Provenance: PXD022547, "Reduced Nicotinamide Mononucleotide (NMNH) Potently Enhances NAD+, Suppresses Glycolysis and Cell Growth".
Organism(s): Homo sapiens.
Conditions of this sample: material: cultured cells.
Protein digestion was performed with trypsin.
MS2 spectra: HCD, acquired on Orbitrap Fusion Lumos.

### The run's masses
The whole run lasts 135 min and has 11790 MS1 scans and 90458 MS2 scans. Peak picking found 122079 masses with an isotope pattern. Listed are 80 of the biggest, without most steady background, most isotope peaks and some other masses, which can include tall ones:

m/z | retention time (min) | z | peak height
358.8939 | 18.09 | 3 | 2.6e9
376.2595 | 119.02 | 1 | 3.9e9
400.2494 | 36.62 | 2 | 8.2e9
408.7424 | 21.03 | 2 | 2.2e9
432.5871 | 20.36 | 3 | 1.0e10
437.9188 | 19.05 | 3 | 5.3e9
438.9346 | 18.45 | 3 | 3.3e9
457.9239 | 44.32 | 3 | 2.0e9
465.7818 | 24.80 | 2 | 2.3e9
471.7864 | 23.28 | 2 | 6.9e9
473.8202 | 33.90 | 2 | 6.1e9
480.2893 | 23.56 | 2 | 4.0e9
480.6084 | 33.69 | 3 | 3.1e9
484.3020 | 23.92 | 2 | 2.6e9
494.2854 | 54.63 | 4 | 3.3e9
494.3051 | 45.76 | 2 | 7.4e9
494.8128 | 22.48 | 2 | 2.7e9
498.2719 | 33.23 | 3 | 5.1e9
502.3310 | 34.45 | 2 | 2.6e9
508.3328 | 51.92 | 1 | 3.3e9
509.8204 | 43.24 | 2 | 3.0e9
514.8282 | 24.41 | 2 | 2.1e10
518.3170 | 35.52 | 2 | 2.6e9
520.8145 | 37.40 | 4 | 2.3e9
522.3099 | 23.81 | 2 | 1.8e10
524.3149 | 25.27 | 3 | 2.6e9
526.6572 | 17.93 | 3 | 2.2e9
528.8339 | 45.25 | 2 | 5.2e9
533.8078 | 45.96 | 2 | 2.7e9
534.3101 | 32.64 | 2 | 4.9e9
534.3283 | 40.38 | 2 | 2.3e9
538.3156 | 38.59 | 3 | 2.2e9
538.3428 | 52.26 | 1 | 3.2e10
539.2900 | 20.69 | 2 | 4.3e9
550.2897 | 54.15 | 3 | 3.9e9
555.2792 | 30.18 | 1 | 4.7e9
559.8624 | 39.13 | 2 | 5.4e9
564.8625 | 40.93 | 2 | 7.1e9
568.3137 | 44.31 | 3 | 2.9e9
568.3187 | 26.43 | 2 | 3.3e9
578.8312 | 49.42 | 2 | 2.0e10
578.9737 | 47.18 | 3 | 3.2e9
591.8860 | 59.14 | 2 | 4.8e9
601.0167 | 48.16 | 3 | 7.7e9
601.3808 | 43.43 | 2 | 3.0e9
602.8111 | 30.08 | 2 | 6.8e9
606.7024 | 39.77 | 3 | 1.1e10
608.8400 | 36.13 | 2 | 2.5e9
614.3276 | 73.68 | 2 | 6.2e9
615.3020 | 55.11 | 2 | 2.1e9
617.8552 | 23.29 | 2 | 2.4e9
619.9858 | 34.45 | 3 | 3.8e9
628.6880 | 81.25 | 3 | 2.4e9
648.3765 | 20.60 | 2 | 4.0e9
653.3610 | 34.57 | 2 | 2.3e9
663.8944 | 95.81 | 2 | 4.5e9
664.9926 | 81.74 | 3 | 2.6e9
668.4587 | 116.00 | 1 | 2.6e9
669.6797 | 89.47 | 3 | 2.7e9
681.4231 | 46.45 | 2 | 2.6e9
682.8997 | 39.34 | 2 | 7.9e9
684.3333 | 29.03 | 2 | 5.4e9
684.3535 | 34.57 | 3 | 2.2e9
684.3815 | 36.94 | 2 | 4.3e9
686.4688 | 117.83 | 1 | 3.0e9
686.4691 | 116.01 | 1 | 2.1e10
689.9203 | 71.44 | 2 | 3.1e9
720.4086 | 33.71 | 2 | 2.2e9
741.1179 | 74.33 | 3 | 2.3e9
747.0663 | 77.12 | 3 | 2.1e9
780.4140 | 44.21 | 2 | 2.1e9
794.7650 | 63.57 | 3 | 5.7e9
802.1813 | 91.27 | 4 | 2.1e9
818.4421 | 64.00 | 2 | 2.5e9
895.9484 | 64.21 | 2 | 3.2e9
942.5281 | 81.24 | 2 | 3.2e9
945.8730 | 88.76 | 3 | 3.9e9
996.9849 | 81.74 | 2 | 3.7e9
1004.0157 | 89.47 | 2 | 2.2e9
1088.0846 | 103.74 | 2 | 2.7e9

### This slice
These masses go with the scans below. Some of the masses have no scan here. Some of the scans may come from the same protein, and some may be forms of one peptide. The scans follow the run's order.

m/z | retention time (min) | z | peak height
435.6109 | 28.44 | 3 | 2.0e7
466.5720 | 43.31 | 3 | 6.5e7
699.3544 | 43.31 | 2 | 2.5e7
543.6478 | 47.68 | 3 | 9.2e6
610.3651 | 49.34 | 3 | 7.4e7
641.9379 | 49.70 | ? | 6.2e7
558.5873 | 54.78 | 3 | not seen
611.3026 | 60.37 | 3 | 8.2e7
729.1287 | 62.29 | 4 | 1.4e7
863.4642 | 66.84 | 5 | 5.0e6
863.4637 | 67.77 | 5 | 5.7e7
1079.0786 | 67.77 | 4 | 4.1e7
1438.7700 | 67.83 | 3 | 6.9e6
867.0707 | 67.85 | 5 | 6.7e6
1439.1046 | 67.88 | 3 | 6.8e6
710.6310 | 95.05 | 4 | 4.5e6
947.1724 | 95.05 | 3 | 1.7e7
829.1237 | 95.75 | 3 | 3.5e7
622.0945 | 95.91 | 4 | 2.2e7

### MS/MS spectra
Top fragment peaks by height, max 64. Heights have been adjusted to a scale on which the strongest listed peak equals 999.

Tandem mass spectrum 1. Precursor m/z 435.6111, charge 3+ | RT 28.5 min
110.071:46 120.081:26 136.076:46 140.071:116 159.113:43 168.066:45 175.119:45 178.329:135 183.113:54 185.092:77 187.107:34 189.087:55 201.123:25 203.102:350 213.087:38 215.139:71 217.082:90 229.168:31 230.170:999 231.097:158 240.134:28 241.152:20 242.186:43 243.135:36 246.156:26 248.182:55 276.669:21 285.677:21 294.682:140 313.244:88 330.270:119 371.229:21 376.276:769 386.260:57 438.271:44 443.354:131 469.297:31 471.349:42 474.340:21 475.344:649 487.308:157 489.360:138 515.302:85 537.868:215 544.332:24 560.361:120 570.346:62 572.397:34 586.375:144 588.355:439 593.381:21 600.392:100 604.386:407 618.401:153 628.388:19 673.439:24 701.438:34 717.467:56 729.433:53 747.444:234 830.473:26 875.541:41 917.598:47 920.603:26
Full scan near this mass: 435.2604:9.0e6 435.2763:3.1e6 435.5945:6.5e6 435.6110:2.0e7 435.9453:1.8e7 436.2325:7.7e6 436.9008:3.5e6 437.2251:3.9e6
Best match: TEK(tmt)IEVK(tmt) (confident, 99%)
Annotated peaks: 376.28: y_1 | 475.34: y_2 | 604.39: y_3 | 717.47: y_4 | 537.87: y_5++ | 231.10: b_2 | 588.36: b_3 | 294.68: b_3++ | 701.44: b_4 | 586.38: y_3-H2O | 593.38: y_6-H2O++ | 213.09: b_2-H2O | 570.35: b_3-H2O | 285.68: b_3-H2O++ | 203.10: a_2 | 560.36: a_3 | 215.14: internal IE-CO | 243.14: internal IE | 443.35: internal K(tmt)I-CO | 469.30: internal EK(tmt)-H2O | 471.35: internal K(tmt)I | 487.31: internal EK(tmt) | 600.39: internal EK(tmt)I | 729.43: internal EK(tmt)IE | 230.17: whole tag

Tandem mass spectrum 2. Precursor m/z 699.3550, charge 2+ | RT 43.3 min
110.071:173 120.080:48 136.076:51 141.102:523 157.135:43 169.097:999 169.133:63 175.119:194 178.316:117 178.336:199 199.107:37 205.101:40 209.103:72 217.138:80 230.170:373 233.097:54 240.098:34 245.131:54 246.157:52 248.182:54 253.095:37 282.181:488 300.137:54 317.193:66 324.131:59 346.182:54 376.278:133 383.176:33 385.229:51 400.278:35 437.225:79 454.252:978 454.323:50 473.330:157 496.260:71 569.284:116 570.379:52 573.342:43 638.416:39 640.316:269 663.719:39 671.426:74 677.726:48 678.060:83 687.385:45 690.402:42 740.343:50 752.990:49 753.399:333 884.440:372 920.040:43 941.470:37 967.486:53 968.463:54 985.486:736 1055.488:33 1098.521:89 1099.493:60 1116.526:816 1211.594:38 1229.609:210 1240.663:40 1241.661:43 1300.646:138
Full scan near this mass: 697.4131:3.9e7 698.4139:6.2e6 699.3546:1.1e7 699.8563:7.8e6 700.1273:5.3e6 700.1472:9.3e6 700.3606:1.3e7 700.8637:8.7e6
Best match: PAIMTMLADHAAR (confident, 99%)
Annotated peaks: 175.12: y_1 | 246.16: y_2 | 317.19: y_3 | 454.25: y_4 | 569.28: y_5 | 640.32: y_6 | 753.40: y_7 | 884.44: y_8 | 985.49: y_9 | 1116.53: y_10 | 1229.61: y_11 | 1300.65: y_12 | 169.10: b_2 | 282.18: b_3 | 437.23: y_4-NH3 | 967.49: y_9-H2O | 968.46: y_9-NH3 | 1098.52: y_10-H2O | 1099.49: y_10-NH3 | 1211.59: y_11-H2O | 496.26: b_5-H2O | 141.10: a_2 | 205.10: internal MT-CO | 209.10: internal HA | 217.14: internal IM-CO | 233.10: internal MT | 245.13: internal IM | 253.10: internal DH | 324.13: internal ADH | 346.18: internal IMT | 110.07: immonium H

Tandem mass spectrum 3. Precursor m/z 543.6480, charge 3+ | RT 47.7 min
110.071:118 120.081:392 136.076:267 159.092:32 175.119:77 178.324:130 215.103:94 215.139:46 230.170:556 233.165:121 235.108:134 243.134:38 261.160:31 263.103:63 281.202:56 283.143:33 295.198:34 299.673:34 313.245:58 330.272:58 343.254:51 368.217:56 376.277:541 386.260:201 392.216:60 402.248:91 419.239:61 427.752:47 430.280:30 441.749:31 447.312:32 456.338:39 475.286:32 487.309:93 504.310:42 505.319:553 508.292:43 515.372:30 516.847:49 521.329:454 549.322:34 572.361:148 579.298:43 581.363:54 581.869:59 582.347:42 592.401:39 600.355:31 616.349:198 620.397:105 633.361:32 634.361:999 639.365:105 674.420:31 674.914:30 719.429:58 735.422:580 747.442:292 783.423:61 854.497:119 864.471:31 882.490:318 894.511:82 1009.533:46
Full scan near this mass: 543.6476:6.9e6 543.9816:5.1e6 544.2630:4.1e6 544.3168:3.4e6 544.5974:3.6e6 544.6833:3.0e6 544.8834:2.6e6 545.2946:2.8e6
Best match: YK(tmt)VDFIEEK(tmt) (confident, 99%)
Annotated peaks: 376.28: y_1 | 505.32: y_2 | 634.36: y_3 | 747.44: y_4 | 894.51: y_5 | 1009.53: y_6 | 521.33: b_2 | 620.40: b_3 | 735.42: b_4 | 368.22: b_4++ | 882.49: b_5 | 441.75: b_5++ | 487.31: y_2-H2O | 616.35: y_3-H2O | 864.47: b_5-H2O | 592.40: a_3 | 854.50: a_5 | 215.10: internal VD | 215.14: internal IE-CO | 233.17: internal FI-CO | 235.11: internal DF-CO | 243.13: internal IE | 261.16: internal FI | 263.10: internal DF | 572.36: internal K(tmt)VD | 719.43: internal K(tmt)VDF | 120.08: immonium F | 136.08: immonium Y | 230.17: whole tag

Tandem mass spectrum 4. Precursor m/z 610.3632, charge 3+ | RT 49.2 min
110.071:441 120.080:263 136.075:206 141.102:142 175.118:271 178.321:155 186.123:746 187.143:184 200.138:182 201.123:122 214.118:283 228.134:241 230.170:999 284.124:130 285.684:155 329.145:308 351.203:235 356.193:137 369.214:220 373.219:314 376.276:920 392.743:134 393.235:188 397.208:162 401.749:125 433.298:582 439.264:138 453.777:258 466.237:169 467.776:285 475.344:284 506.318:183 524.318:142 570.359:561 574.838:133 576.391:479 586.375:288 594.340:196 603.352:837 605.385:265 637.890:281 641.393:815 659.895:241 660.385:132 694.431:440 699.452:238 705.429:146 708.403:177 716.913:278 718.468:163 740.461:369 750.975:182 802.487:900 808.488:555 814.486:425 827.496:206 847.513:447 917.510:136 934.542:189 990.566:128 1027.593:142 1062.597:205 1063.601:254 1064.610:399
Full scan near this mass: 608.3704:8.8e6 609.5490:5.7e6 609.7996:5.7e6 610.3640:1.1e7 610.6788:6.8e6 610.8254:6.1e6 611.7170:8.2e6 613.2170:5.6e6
Best match: NVDILK(tmt)DPETVK(tmt) (confident, 99%)
Annotated peaks: 376.28: y_1 | 475.34: y_2 | 576.39: y_3 | 705.43: y_4 | 802.49: y_5 | 401.75: y_5++ | 917.51: y_6 | 637.89: y_7++ | 694.43: y_8++ | 750.98: y_9++ | 808.49: y_10++ | 214.12: b_2 | 329.15: b_3 | 1027.59: b_7 | 392.74: y_5-H2O++ | 393.24: y_5-NH3++ | 186.12: a_2 | 586.38: internal LK(tmt)D | 230.17: whole tag

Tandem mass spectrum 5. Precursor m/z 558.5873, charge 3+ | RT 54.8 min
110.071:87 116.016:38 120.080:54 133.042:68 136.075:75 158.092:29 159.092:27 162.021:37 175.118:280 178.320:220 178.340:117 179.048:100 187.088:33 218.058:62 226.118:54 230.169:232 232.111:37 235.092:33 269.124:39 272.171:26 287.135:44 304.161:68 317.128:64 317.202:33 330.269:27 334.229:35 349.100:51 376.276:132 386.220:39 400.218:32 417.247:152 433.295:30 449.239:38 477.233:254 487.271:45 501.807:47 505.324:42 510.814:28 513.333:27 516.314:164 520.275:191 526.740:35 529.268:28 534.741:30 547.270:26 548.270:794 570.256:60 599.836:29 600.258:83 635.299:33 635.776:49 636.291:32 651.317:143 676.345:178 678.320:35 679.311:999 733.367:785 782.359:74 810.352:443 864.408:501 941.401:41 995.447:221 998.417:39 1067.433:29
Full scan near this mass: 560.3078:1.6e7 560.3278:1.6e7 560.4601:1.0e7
Best match: (tmt)-SC(cam)AMMMGC(cam)VIER (confident, 99%)
Annotated peaks: 175.12: y_1 | 304.16: y_2 | 417.25: y_3 | 516.31: y_4 | 676.35: y_5 | 733.37: y_6 | 864.41: y_7 | 995.45: y_8 | 317.20: b_1 | 477.23: b_2 | 548.27: b_3 | 679.31: b_4 | 810.35: b_5 | 941.40: b_6 | 998.42: b_7 | 158.09: y_1-NH3 | 287.14: y_2-NH3 | 400.22: y_3-NH3 | 449.24: a_2 | 520.28: a_3 | 651.32: a_4 | 782.36: a_5 | 218.06: internal GC(cam) | 317.13: internal GC(cam)V | 349.10: internal MGC(cam) | 133.04: immonium C(cam) | 230.17: whole tag

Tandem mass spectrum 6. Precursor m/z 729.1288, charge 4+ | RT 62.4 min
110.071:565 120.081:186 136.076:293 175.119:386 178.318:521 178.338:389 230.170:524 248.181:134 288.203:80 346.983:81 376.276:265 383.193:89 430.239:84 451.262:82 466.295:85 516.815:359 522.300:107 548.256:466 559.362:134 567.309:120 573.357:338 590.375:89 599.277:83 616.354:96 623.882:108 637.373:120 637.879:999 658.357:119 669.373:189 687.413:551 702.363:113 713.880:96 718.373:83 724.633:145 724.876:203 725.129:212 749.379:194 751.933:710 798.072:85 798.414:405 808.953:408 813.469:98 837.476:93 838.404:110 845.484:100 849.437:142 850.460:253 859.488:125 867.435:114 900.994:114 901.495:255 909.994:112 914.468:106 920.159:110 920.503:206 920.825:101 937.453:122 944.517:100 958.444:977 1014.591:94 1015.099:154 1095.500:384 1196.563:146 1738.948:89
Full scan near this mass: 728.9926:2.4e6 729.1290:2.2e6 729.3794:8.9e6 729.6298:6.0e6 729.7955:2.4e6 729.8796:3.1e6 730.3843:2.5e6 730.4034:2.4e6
Best match: (tmt)-TK(tmt)WGTIEVENTTHC(cam)EFAYLR (confident, 99%)
Annotated peaks: 175.12: y_1 | 288.20: y_2 | 451.26: y_3 | 522.30: y_4 | 669.37: y_5 | 798.41: y_6 | 958.44: y_7 | 1095.50: y_8 | 548.26: y_8++ | 1196.56: y_9 | 466.30: b_4++ | 516.82: b_5++ | 573.36: b_6++ | 637.88: b_7++ | 687.41: b_8++ | 751.93: b_9++ | 808.95: b_10++ | 859.49: b_11++ | 909.99: b_12++ | 798.07: b_16+++ | 900.99: b_12-H2O++ | 901.50: b_12-NH3++ | 724.63: p-H2O++++ | 724.88: p-NH3++++ | 110.07: immonium H | 120.08: immonium F | 136.08: immonium Y | 230.17: whole tag | 725.13: p-NH3++++ 13C

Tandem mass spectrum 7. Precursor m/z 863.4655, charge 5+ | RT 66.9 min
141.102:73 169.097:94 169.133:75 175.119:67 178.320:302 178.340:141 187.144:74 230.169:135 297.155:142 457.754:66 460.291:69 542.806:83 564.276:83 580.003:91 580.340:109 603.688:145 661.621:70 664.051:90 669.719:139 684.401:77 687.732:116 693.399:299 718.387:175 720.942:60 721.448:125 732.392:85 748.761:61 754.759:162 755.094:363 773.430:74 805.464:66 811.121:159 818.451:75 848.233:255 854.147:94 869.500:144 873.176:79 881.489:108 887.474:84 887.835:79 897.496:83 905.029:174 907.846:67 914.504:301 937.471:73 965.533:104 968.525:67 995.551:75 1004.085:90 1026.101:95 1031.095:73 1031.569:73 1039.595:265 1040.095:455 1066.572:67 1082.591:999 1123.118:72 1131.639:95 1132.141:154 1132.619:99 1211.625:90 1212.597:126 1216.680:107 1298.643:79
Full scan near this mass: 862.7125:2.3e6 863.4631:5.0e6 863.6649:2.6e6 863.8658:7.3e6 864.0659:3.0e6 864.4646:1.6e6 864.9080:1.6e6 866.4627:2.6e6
Best match: (tmt)-RVEIQMPK(tmt)PAEAPTAPSPAQTLENSEPAPVSQLQSR (fairly confident, 90%)
Annotated peaks: 175.12: y_1 | 718.39: y_6 | 914.50: y_8 | 457.75: y_8++ | 1082.59: y_10 | 1211.63: y_11 | 720.94: b_8++ | 869.50: b_11++ | 580.00: b_11+++ | 905.03: b_12++ | 603.69: b_12+++ | 1004.09: b_14++ | 669.72: b_14+++ | 1039.60: b_15++ | 693.40: b_15+++ | 1131.64: b_17++ | 754.76: b_17+++ | 968.53: y_9-NH3 | 995.55: b_14-NH3++ | 1031.10: b_15-NH3++ | 1123.12: b_17-NH3++ | 141.10: internal PA-CO | 169.10: internal PA | 297.16: internal PAQ | 230.17: whole tag | 580.34: b_11+++ 13C | 755.09: b_17+++ 13C | 1040.10: b_15++ 13C | 1132.14: b_17++ 13C

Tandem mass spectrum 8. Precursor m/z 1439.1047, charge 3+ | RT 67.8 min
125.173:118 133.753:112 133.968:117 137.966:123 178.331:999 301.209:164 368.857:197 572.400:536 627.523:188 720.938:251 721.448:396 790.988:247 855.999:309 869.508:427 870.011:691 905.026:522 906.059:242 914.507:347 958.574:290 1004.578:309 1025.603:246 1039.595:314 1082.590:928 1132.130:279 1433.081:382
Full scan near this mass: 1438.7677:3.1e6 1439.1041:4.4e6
Best match: (tmt)-RVEIQMPK(tmt)PAEAPTAPSPAQTLENSEPAPVSQLQSR isolated at M+2 (tentative, 60%); something else (tentative, 40%)
Annotated peaks: 914.51: y_8 | 1082.59: y_10 | 720.94: b_8++ | 869.51: b_11++ | 905.03: b_12++ | 1039.60: b_15++ | 870.01: b_11++ 13C

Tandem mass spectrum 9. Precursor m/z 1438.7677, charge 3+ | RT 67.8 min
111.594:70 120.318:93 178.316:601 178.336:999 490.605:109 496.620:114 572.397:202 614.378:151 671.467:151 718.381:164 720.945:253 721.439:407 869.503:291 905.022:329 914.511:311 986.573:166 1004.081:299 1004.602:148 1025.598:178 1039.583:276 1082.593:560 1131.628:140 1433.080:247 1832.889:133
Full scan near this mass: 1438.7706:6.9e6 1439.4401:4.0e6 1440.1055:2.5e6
Best match: (tmt)-RVEIQMPK(tmt)PAEAPTAPSPAQTLENSEPAPVSQLQSR isolated at M+1 (leaning, 80%); (tmt)-RVEIQMPK(tmt)PAEAPTAPSPAQTLEN(deam)SEPAPVSQLQSR (doubtful, 5%); something else (doubtful, 15%)
The extra dalton could be deamidation or an isotope peak.
Annotated peaks for the leading candidate: 718.38: y_6 | 914.51: y_8 | 1082.59: y_10 | 614.38: b_3 | 986.57: b_6 | 720.95: b_8++ | 869.50: b_11++ | 905.02: b_12++ | 1004.08: b_14++ | 1039.58: b_15++ | 1131.63: b_17++

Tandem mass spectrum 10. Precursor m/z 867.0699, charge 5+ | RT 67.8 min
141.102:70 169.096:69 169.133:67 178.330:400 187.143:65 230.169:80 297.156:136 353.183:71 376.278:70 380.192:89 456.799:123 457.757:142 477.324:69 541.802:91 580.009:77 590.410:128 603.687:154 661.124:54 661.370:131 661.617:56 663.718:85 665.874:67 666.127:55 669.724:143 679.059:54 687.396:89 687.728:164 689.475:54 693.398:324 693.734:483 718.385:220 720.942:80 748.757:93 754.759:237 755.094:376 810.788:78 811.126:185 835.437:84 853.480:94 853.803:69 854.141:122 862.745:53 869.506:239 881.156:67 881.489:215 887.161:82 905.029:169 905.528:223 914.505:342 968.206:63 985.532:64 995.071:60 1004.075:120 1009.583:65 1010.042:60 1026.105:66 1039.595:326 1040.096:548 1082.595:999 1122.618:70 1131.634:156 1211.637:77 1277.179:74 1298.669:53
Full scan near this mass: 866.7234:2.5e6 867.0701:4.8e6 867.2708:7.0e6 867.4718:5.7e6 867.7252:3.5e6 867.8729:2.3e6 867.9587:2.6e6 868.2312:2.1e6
Best match: (tmt)-RVEIQMPK(tmt)PAEAPTAPSP(ox)AQTLENSEPAPVSQLQSR isolated at M+2 (leaning, 80%); (tmt)-RVEIQMPK(tmt)PAEAPTAP(ox)SPAQTLENSEPAPVSQLQSR isolated at M+2 (doubtful, 10%)
The fragments leave the site open.
Annotated peaks for the leading candidate: 718.39: y_6 | 914.51: y_8 | 457.76: y_8++ | 1082.60: y_10 | 541.80: y_10++ | 1211.64: y_11 | 1298.67: y_12 | 720.94: b_8++ | 869.51: b_11++ | 580.01: b_11+++ | 905.03: b_12++ | 603.69: b_12+++ | 1004.08: b_14++ | 669.72: b_14+++ | 1039.60: b_15++ | 693.40: b_15+++ | 1131.63: b_17++ | 754.76: b_17+++ | 995.07: b_14-H2O++ | 141.10: internal PA-CO | 169.10: internal PA | 230.17: whole tag | 693.73: b_15+++ 13C | 755.09: b_17+++ 13C | 905.53: b_12++ 13C | 1040.10: b_15++ 13C

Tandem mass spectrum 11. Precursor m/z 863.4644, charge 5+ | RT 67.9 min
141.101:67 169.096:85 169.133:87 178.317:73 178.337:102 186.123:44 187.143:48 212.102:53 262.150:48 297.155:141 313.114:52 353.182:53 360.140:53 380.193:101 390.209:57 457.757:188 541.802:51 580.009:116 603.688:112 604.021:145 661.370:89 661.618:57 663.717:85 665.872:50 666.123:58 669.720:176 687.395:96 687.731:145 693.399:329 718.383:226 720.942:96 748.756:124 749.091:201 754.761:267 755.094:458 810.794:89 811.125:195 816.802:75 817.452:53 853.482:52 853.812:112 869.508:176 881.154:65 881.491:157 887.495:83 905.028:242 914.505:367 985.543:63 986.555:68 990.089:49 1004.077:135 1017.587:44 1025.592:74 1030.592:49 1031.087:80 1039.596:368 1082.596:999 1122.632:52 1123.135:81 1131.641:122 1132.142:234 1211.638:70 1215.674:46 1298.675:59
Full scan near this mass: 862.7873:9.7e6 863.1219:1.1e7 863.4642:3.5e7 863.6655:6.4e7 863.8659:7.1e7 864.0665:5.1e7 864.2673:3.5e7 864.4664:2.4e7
Same precursor as scan 7. Recurring here: scan 7's b_15+++, b_17++, b_17+++, y_6, y_8, y_8++, y_10 and y_11.
Best match: (tmt)-RVEIQMPK(tmt)PAEAPTAPSPAQTLENSEPAPVSQLQSR (confident, 99%)
Annotated peaks: 262.15: y_2 | 390.21: y_3 | 718.38: y_6 | 817.45: y_7 | 914.51: y_8 | 457.76: y_8++ | 985.54: y_9 | 1082.60: y_10 | 541.80: y_10++ | 1211.64: y_11 | 1298.68: y_12 | 720.94: b_8++ | 869.51: b_11++ | 580.01: b_11+++ | 905.03: b_12++ | 603.69: b_12+++ | 1004.08: b_14++ | 669.72: b_14+++ | 1039.60: b_15++ | 693.40: b_15+++ | 1131.64: b_17++ | 754.76: b_17+++ | 1215.67: b_19++ | 810.79: b_19+++ | 853.48: b_20+++ | 1030.59: b_15-H2O++ | 1031.09: b_15-NH3++ | 1122.63: b_17-H2O++ | 1123.14: b_17-NH3++ | 141.10: internal PA-CO | 169.10: internal PA | 297.16: internal PAQ | 353.18: internal APSP | 604.02: b_12+++ 13C | 755.09: b_17+++ 13C | 811.13: b_19+++ 13C | 853.81: b_20+++ 13C | 986.56: y_9 13C | 1132.14: b_17++ 13C

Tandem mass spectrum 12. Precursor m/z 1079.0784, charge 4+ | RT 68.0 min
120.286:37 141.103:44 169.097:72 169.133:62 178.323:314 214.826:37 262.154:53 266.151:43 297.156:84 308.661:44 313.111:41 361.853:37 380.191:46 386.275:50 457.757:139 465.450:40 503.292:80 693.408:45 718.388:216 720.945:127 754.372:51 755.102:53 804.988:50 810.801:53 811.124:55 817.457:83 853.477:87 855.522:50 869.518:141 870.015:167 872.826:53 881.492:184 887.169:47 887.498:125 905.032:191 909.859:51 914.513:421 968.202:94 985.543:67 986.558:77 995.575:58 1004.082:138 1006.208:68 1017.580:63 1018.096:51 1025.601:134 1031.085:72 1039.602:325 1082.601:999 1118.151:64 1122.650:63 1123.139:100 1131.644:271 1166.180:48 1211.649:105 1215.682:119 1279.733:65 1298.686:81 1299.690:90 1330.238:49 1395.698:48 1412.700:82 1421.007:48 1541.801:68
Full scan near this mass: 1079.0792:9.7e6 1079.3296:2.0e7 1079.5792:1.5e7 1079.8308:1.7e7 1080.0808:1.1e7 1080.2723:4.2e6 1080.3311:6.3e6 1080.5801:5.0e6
The same neutral mass as scan 11, in a different charge state and at about the same time. The peaks in common include that scan's y_6, y_7, y_8, y_8++, y_9, y_10, y_11 and y_12.
Best match: (tmt)-RVEIQMPK(tmt)PAEAPTAPSPAQTLENSEPAPVSQLQSR (confident, 99%)
Annotated peaks: 262.15: y_2 | 503.29: y_4 | 718.39: y_6 | 817.46: y_7 | 914.51: y_8 | 457.76: y_8++ | 985.54: y_9 | 1082.60: y_10 | 1211.65: y_11 | 1298.69: y_12 | 1412.70: y_13 | 386.28: b_1 | 855.52: b_5 | 986.56: b_6 | 720.95: b_8++ | 804.99: b_10++ | 869.52: b_11++ | 905.03: b_12++ | 1004.08: b_14++ | 1039.60: b_15++ | 693.41: b_15+++ | 1131.64: b_17++ | 1215.68: b_19++ | 810.80: b_19+++ | 1279.73: b_20++ | 853.48: b_20+++ | 1330.24: b_21++ | 887.17: b_21+++ | 1395.70: y_13-NH3 | 995.58: b_14-NH3++ | 1031.09: b_15-NH3++ | 1122.65: b_17-H2O++ | 1123.14: b_17-NH3++ | 141.10: internal PA-CO | 169.10: internal PA | 266.15: internal PAP | 297.16: internal PAQ | 870.02: b_11++ 13C | 887.50: b_21+++ 13C | 1299.69: y_12 13C

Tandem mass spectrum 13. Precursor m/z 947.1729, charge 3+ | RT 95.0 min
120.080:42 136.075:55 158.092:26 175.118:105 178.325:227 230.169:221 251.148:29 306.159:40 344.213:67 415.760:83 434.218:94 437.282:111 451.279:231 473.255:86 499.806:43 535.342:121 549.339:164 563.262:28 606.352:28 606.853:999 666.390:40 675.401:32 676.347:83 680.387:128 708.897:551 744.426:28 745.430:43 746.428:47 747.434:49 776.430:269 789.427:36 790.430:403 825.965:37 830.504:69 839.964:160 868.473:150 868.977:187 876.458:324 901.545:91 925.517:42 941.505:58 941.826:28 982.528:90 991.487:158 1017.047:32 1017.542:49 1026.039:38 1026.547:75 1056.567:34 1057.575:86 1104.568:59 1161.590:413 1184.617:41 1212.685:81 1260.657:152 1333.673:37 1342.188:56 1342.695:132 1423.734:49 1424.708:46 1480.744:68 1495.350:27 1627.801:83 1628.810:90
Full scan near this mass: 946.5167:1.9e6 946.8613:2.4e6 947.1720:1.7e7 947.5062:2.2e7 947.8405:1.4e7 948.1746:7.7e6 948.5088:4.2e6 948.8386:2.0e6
Best match: (tmt)-NEK(tmt)APVDFGYVGIDSILEQMR (confident, 99%)
Annotated peaks: 175.12: y_1 | 306.16: y_2 | 434.22: y_3 | 563.26: y_4 | 676.35: y_5 | 789.43: y_6 | 876.46: y_7 | 991.49: y_8 | 1104.57: y_9 | 1161.59: y_10 | 1260.66: y_11 | 1423.73: y_12 | 1480.74: y_13 | 1627.80: y_14 | 344.21: b_1 | 473.26: b_2 | 830.50: b_3 | 415.76: b_3++ | 901.55: b_4 | 451.28: b_4++ | 499.81: b_5++ | 549.34: b_6++ | 1212.69: b_7 | 606.85: b_7++ | 680.39: b_8++ | 708.90: b_9++ | 790.43: b_10++ | 839.96: b_11++ | 868.47: b_12++ | 982.53: b_14++ | 1026.04: b_15++ | 158.09: y_1-NH3 | 1017.05: b_15-H2O++ | 1017.54: b_15-NH3++ | 941.51: p-NH3+++ | 120.08: immonium F | 136.08: immonium Y | 230.17: whole tag | 868.98: b_12++ 13C | 1026.55: b_15++ 13C | 1628.81: y_14 13C

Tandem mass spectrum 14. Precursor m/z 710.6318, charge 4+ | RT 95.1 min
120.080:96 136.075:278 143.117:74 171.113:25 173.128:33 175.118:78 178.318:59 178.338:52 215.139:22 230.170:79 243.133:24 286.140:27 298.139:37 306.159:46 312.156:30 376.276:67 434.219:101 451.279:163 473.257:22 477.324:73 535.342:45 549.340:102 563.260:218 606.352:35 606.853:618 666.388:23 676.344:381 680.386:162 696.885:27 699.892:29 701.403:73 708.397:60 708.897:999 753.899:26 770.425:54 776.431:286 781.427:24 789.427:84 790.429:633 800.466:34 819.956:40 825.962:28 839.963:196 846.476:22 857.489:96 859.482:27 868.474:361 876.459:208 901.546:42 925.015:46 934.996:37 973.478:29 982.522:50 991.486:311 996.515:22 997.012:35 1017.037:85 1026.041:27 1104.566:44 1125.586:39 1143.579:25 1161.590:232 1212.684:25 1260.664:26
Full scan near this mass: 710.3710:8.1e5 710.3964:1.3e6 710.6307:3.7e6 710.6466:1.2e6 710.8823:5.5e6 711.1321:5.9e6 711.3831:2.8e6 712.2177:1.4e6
Same neutral mass as scan 13, in a different charge state and at about the same time. Shared peaks include that scan's y_4, y_5, y_6, y_7, y_8, y_9, y_10 and y_11.
Best match: (tmt)-NEK(tmt)APVDFGYVGIDSILEQMR (confident, 99%)
Annotated peaks: 175.12: y_1 | 306.16: y_2 | 434.22: y_3 | 563.26: y_4 | 676.34: y_5 | 789.43: y_6 | 876.46: y_7 | 991.49: y_8 | 1104.57: y_9 | 1161.59: y_10 | 1260.66: y_11 | 473.26: b_2 | 901.55: b_4 | 451.28: b_4++ | 549.34: b_6++ | 606.85: b_7++ | 680.39: b_8++ | 708.90: b_9++ | 790.43: b_10++ | 839.96: b_11++ | 868.47: b_12++ | 925.02: b_13++ | 982.52: b_14++ | 1026.04: b_15++ | 973.48: y_8-H2O | 1143.58: y_10-H2O | 699.89: b_9-H2O++ | 781.43: b_10-H2O++ | 1017.04: b_15-H2O++ | 143.12: internal GI-CO | 171.11: internal GI | 215.14: internal LE-CO | 243.13: internal LE | 286.14: internal GID | 312.16: internal PVD | 120.08: immonium F | 136.08: immonium Y | 230.17: whole tag

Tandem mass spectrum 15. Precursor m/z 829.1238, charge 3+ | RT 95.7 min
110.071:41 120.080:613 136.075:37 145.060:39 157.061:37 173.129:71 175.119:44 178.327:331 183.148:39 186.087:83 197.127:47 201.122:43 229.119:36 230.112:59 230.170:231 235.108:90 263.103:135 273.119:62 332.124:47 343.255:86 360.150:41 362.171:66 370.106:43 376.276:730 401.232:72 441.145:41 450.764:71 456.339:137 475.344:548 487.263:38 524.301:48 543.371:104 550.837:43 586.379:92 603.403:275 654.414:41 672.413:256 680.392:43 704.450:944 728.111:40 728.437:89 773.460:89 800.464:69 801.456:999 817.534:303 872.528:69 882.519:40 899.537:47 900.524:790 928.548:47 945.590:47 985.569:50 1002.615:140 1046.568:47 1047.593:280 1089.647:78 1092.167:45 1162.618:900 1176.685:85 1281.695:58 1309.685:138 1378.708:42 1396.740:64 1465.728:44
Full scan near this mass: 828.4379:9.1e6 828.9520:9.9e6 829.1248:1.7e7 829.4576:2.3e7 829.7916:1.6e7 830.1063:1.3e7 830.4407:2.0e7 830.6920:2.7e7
Best match: (tmt)-LLSEEVFDFSSGQITQVK(tmt) (confident, 99%)
Annotated peaks: 376.28: y_1 | 475.34: y_2 | 603.40: y_3 | 704.45: y_4 | 817.53: y_5 | 945.59: y_6 | 1002.62: y_7 | 1089.65: y_8 | 1176.69: y_9 | 343.26: b_1 | 456.34: b_2 | 543.37: b_3 | 672.41: b_4 | 801.46: b_5 | 900.52: b_6 | 1047.59: b_7 | 1162.62: b_8 | 1309.69: b_9 | 586.38: y_3-NH3 | 882.52: b_6-H2O | 1378.71: b_10-H2O | 773.46: a_5 | 872.53: a_6 | 1281.70: a_9 | 145.06: internal SG | 173.13: internal LS-CO | 186.09: internal GQ | 201.12: internal LS | 229.12: internal EV | 230.11: internal TQ | 235.11: internal FS | 263.10: internal FD | 273.12: internal SGQ | 360.15: internal SSGQ | 362.17: internal VFD | 120.08: immonium F | 230.17: whole tag

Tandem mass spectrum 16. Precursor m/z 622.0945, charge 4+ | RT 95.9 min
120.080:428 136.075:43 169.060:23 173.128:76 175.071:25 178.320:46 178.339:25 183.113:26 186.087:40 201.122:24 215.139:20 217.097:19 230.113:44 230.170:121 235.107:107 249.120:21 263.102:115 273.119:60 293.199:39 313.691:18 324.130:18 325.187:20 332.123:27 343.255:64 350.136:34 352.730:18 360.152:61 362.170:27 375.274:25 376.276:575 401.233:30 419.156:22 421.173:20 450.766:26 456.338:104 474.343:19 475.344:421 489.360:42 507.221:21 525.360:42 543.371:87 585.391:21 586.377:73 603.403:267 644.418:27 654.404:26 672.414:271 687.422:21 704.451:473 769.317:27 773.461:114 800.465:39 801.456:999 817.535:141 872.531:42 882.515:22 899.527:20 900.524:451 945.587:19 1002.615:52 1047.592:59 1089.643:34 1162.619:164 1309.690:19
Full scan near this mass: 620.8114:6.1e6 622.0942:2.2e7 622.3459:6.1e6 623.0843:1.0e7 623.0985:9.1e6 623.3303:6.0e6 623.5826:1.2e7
Same neutral mass as scan 15, in a different charge state and at about the same time. Recurring here: scan 15's y_1, y_2, y_3, y_4, y_5, y_6, y_7 and y_8.
Best match: (tmt)-LLSEEVFDFSSGQITQVK(tmt) (confident, 99%)
Annotated peaks: 376.28: y_1 | 475.34: y_2 | 603.40: y_3 | 704.45: y_4 | 352.73: y_4++ | 817.54: y_5 | 945.59: y_6 | 1002.62: y_7 | 1089.64: y_8 | 343.26: b_1 | 456.34: b_2 | 543.37: b_3 | 672.41: b_4 | 801.46: b_5 | 900.52: b_6 | 1047.59: b_7 | 1162.62: b_8 | 1309.69: b_9 | 585.39: y_3-H2O | 586.38: y_3-NH3 | 687.42: y_4-NH3 | 525.36: b_3-H2O | 654.40: b_4-H2O | 882.52: b_6-H2O | 644.42: a_4 | 773.46: a_5 | 872.53: a_6 | 173.13: internal LS-CO | 175.07: internal SS | 183.11: internal LS-H2O | 186.09: internal GQ | 201.12: internal LS | 215.14: internal IT | 217.10: internal FS-H2O | 230.11: internal TQ | 235.11: internal FS | 263.10: internal FD | 273.12: internal SGQ | 332.12: internal DFS-H2O | 350.14: internal DFS | 360.15: internal SSGQ | 362.17: internal VFD | 120.08: immonium F | 230.17: whole tag

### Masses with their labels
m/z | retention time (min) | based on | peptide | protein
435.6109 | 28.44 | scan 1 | TEK(tmt)IEVK(tmt) | MRPL39
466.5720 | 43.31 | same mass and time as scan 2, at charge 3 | PAIMTMLADHAAR | XPO1
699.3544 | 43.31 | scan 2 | PAIMTMLADHAAR | XPO1
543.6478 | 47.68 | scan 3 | YK(tmt)VDFIEEK(tmt) | MRPL39
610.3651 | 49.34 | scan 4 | NVDILK(tmt)DPETVK(tmt) | XPO1
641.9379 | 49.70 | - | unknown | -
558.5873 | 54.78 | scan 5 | (tmt)-SC(cam)AMMMGC(cam)VIER | MRPL39
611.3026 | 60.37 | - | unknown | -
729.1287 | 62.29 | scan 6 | (tmt)-TK(tmt)WGTIEVENTTHC(cam)EFAYLR | SEPTIN9
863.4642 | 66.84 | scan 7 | (tmt)-RVEIQMPK(tmt)PAEAPTAPSPAQTLENSEPAPVSQLQSR | SEPTIN9
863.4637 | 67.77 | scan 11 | (tmt)-RVEIQMPK(tmt)PAEAPTAPSPAQTLENSEPAPVSQLQSR | SEPTIN9
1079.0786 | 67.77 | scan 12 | (tmt)-RVEIQMPK(tmt)PAEAPTAPSPAQTLENSEPAPVSQLQSR | SEPTIN9
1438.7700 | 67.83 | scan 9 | (tmt)-RVEIQMPK(tmt)PAEAPTAPSPAQTLENSEPAPVSQLQSR isolated at M+1 (uncertain) | SEPTIN9
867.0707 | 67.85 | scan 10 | (tmt)-RVEIQMPK(tmt)PAEAPTAPSP(ox)AQTLENSEPAPVSQLQSR isolated at M+2 (site uncertain) | SEPTIN9
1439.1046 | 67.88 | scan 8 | (tmt)-RVEIQMPK(tmt)PAEAPTAPSPAQTLENSEPAPVSQLQSR isolated at M+2 (uncertain) | SEPTIN9, if the peptide is right
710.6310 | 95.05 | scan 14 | (tmt)-NEK(tmt)APVDFGYVGIDSILEQMR | SEPTIN9
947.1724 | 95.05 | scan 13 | (tmt)-NEK(tmt)APVDFGYVGIDSILEQMR | SEPTIN9
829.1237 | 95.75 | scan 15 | (tmt)-LLSEEVFDFSSGQITQVK(tmt) | XPO1
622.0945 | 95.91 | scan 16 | (tmt)-LLSEEVFDFSSGQITQVK(tmt) | XPO1

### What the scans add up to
- Scans 1, 3 and 5: 3 peptides of Large ribosomal subunit protein mL39 (MRPL39, Q9NYK5). These scans cover residues 62-68, 145-156 and 235-243 of its 338 residues.
- Scans 2, 4, 15 and 16: 3 peptides of Exportin-1 (XPO1, O14980). These scans cover residues 2-14, 173-190 and 675-686 of its 1071 residues.
- Scans 6, 7, 9, 10, 11, 12, 13 and 14: 3 peptides of Septin-9 (SEPTIN9, Q9UHD8). These scans cover residues 187-222, 269-289 and 518-537 of its 586 residues. Scan 8 may belong here too.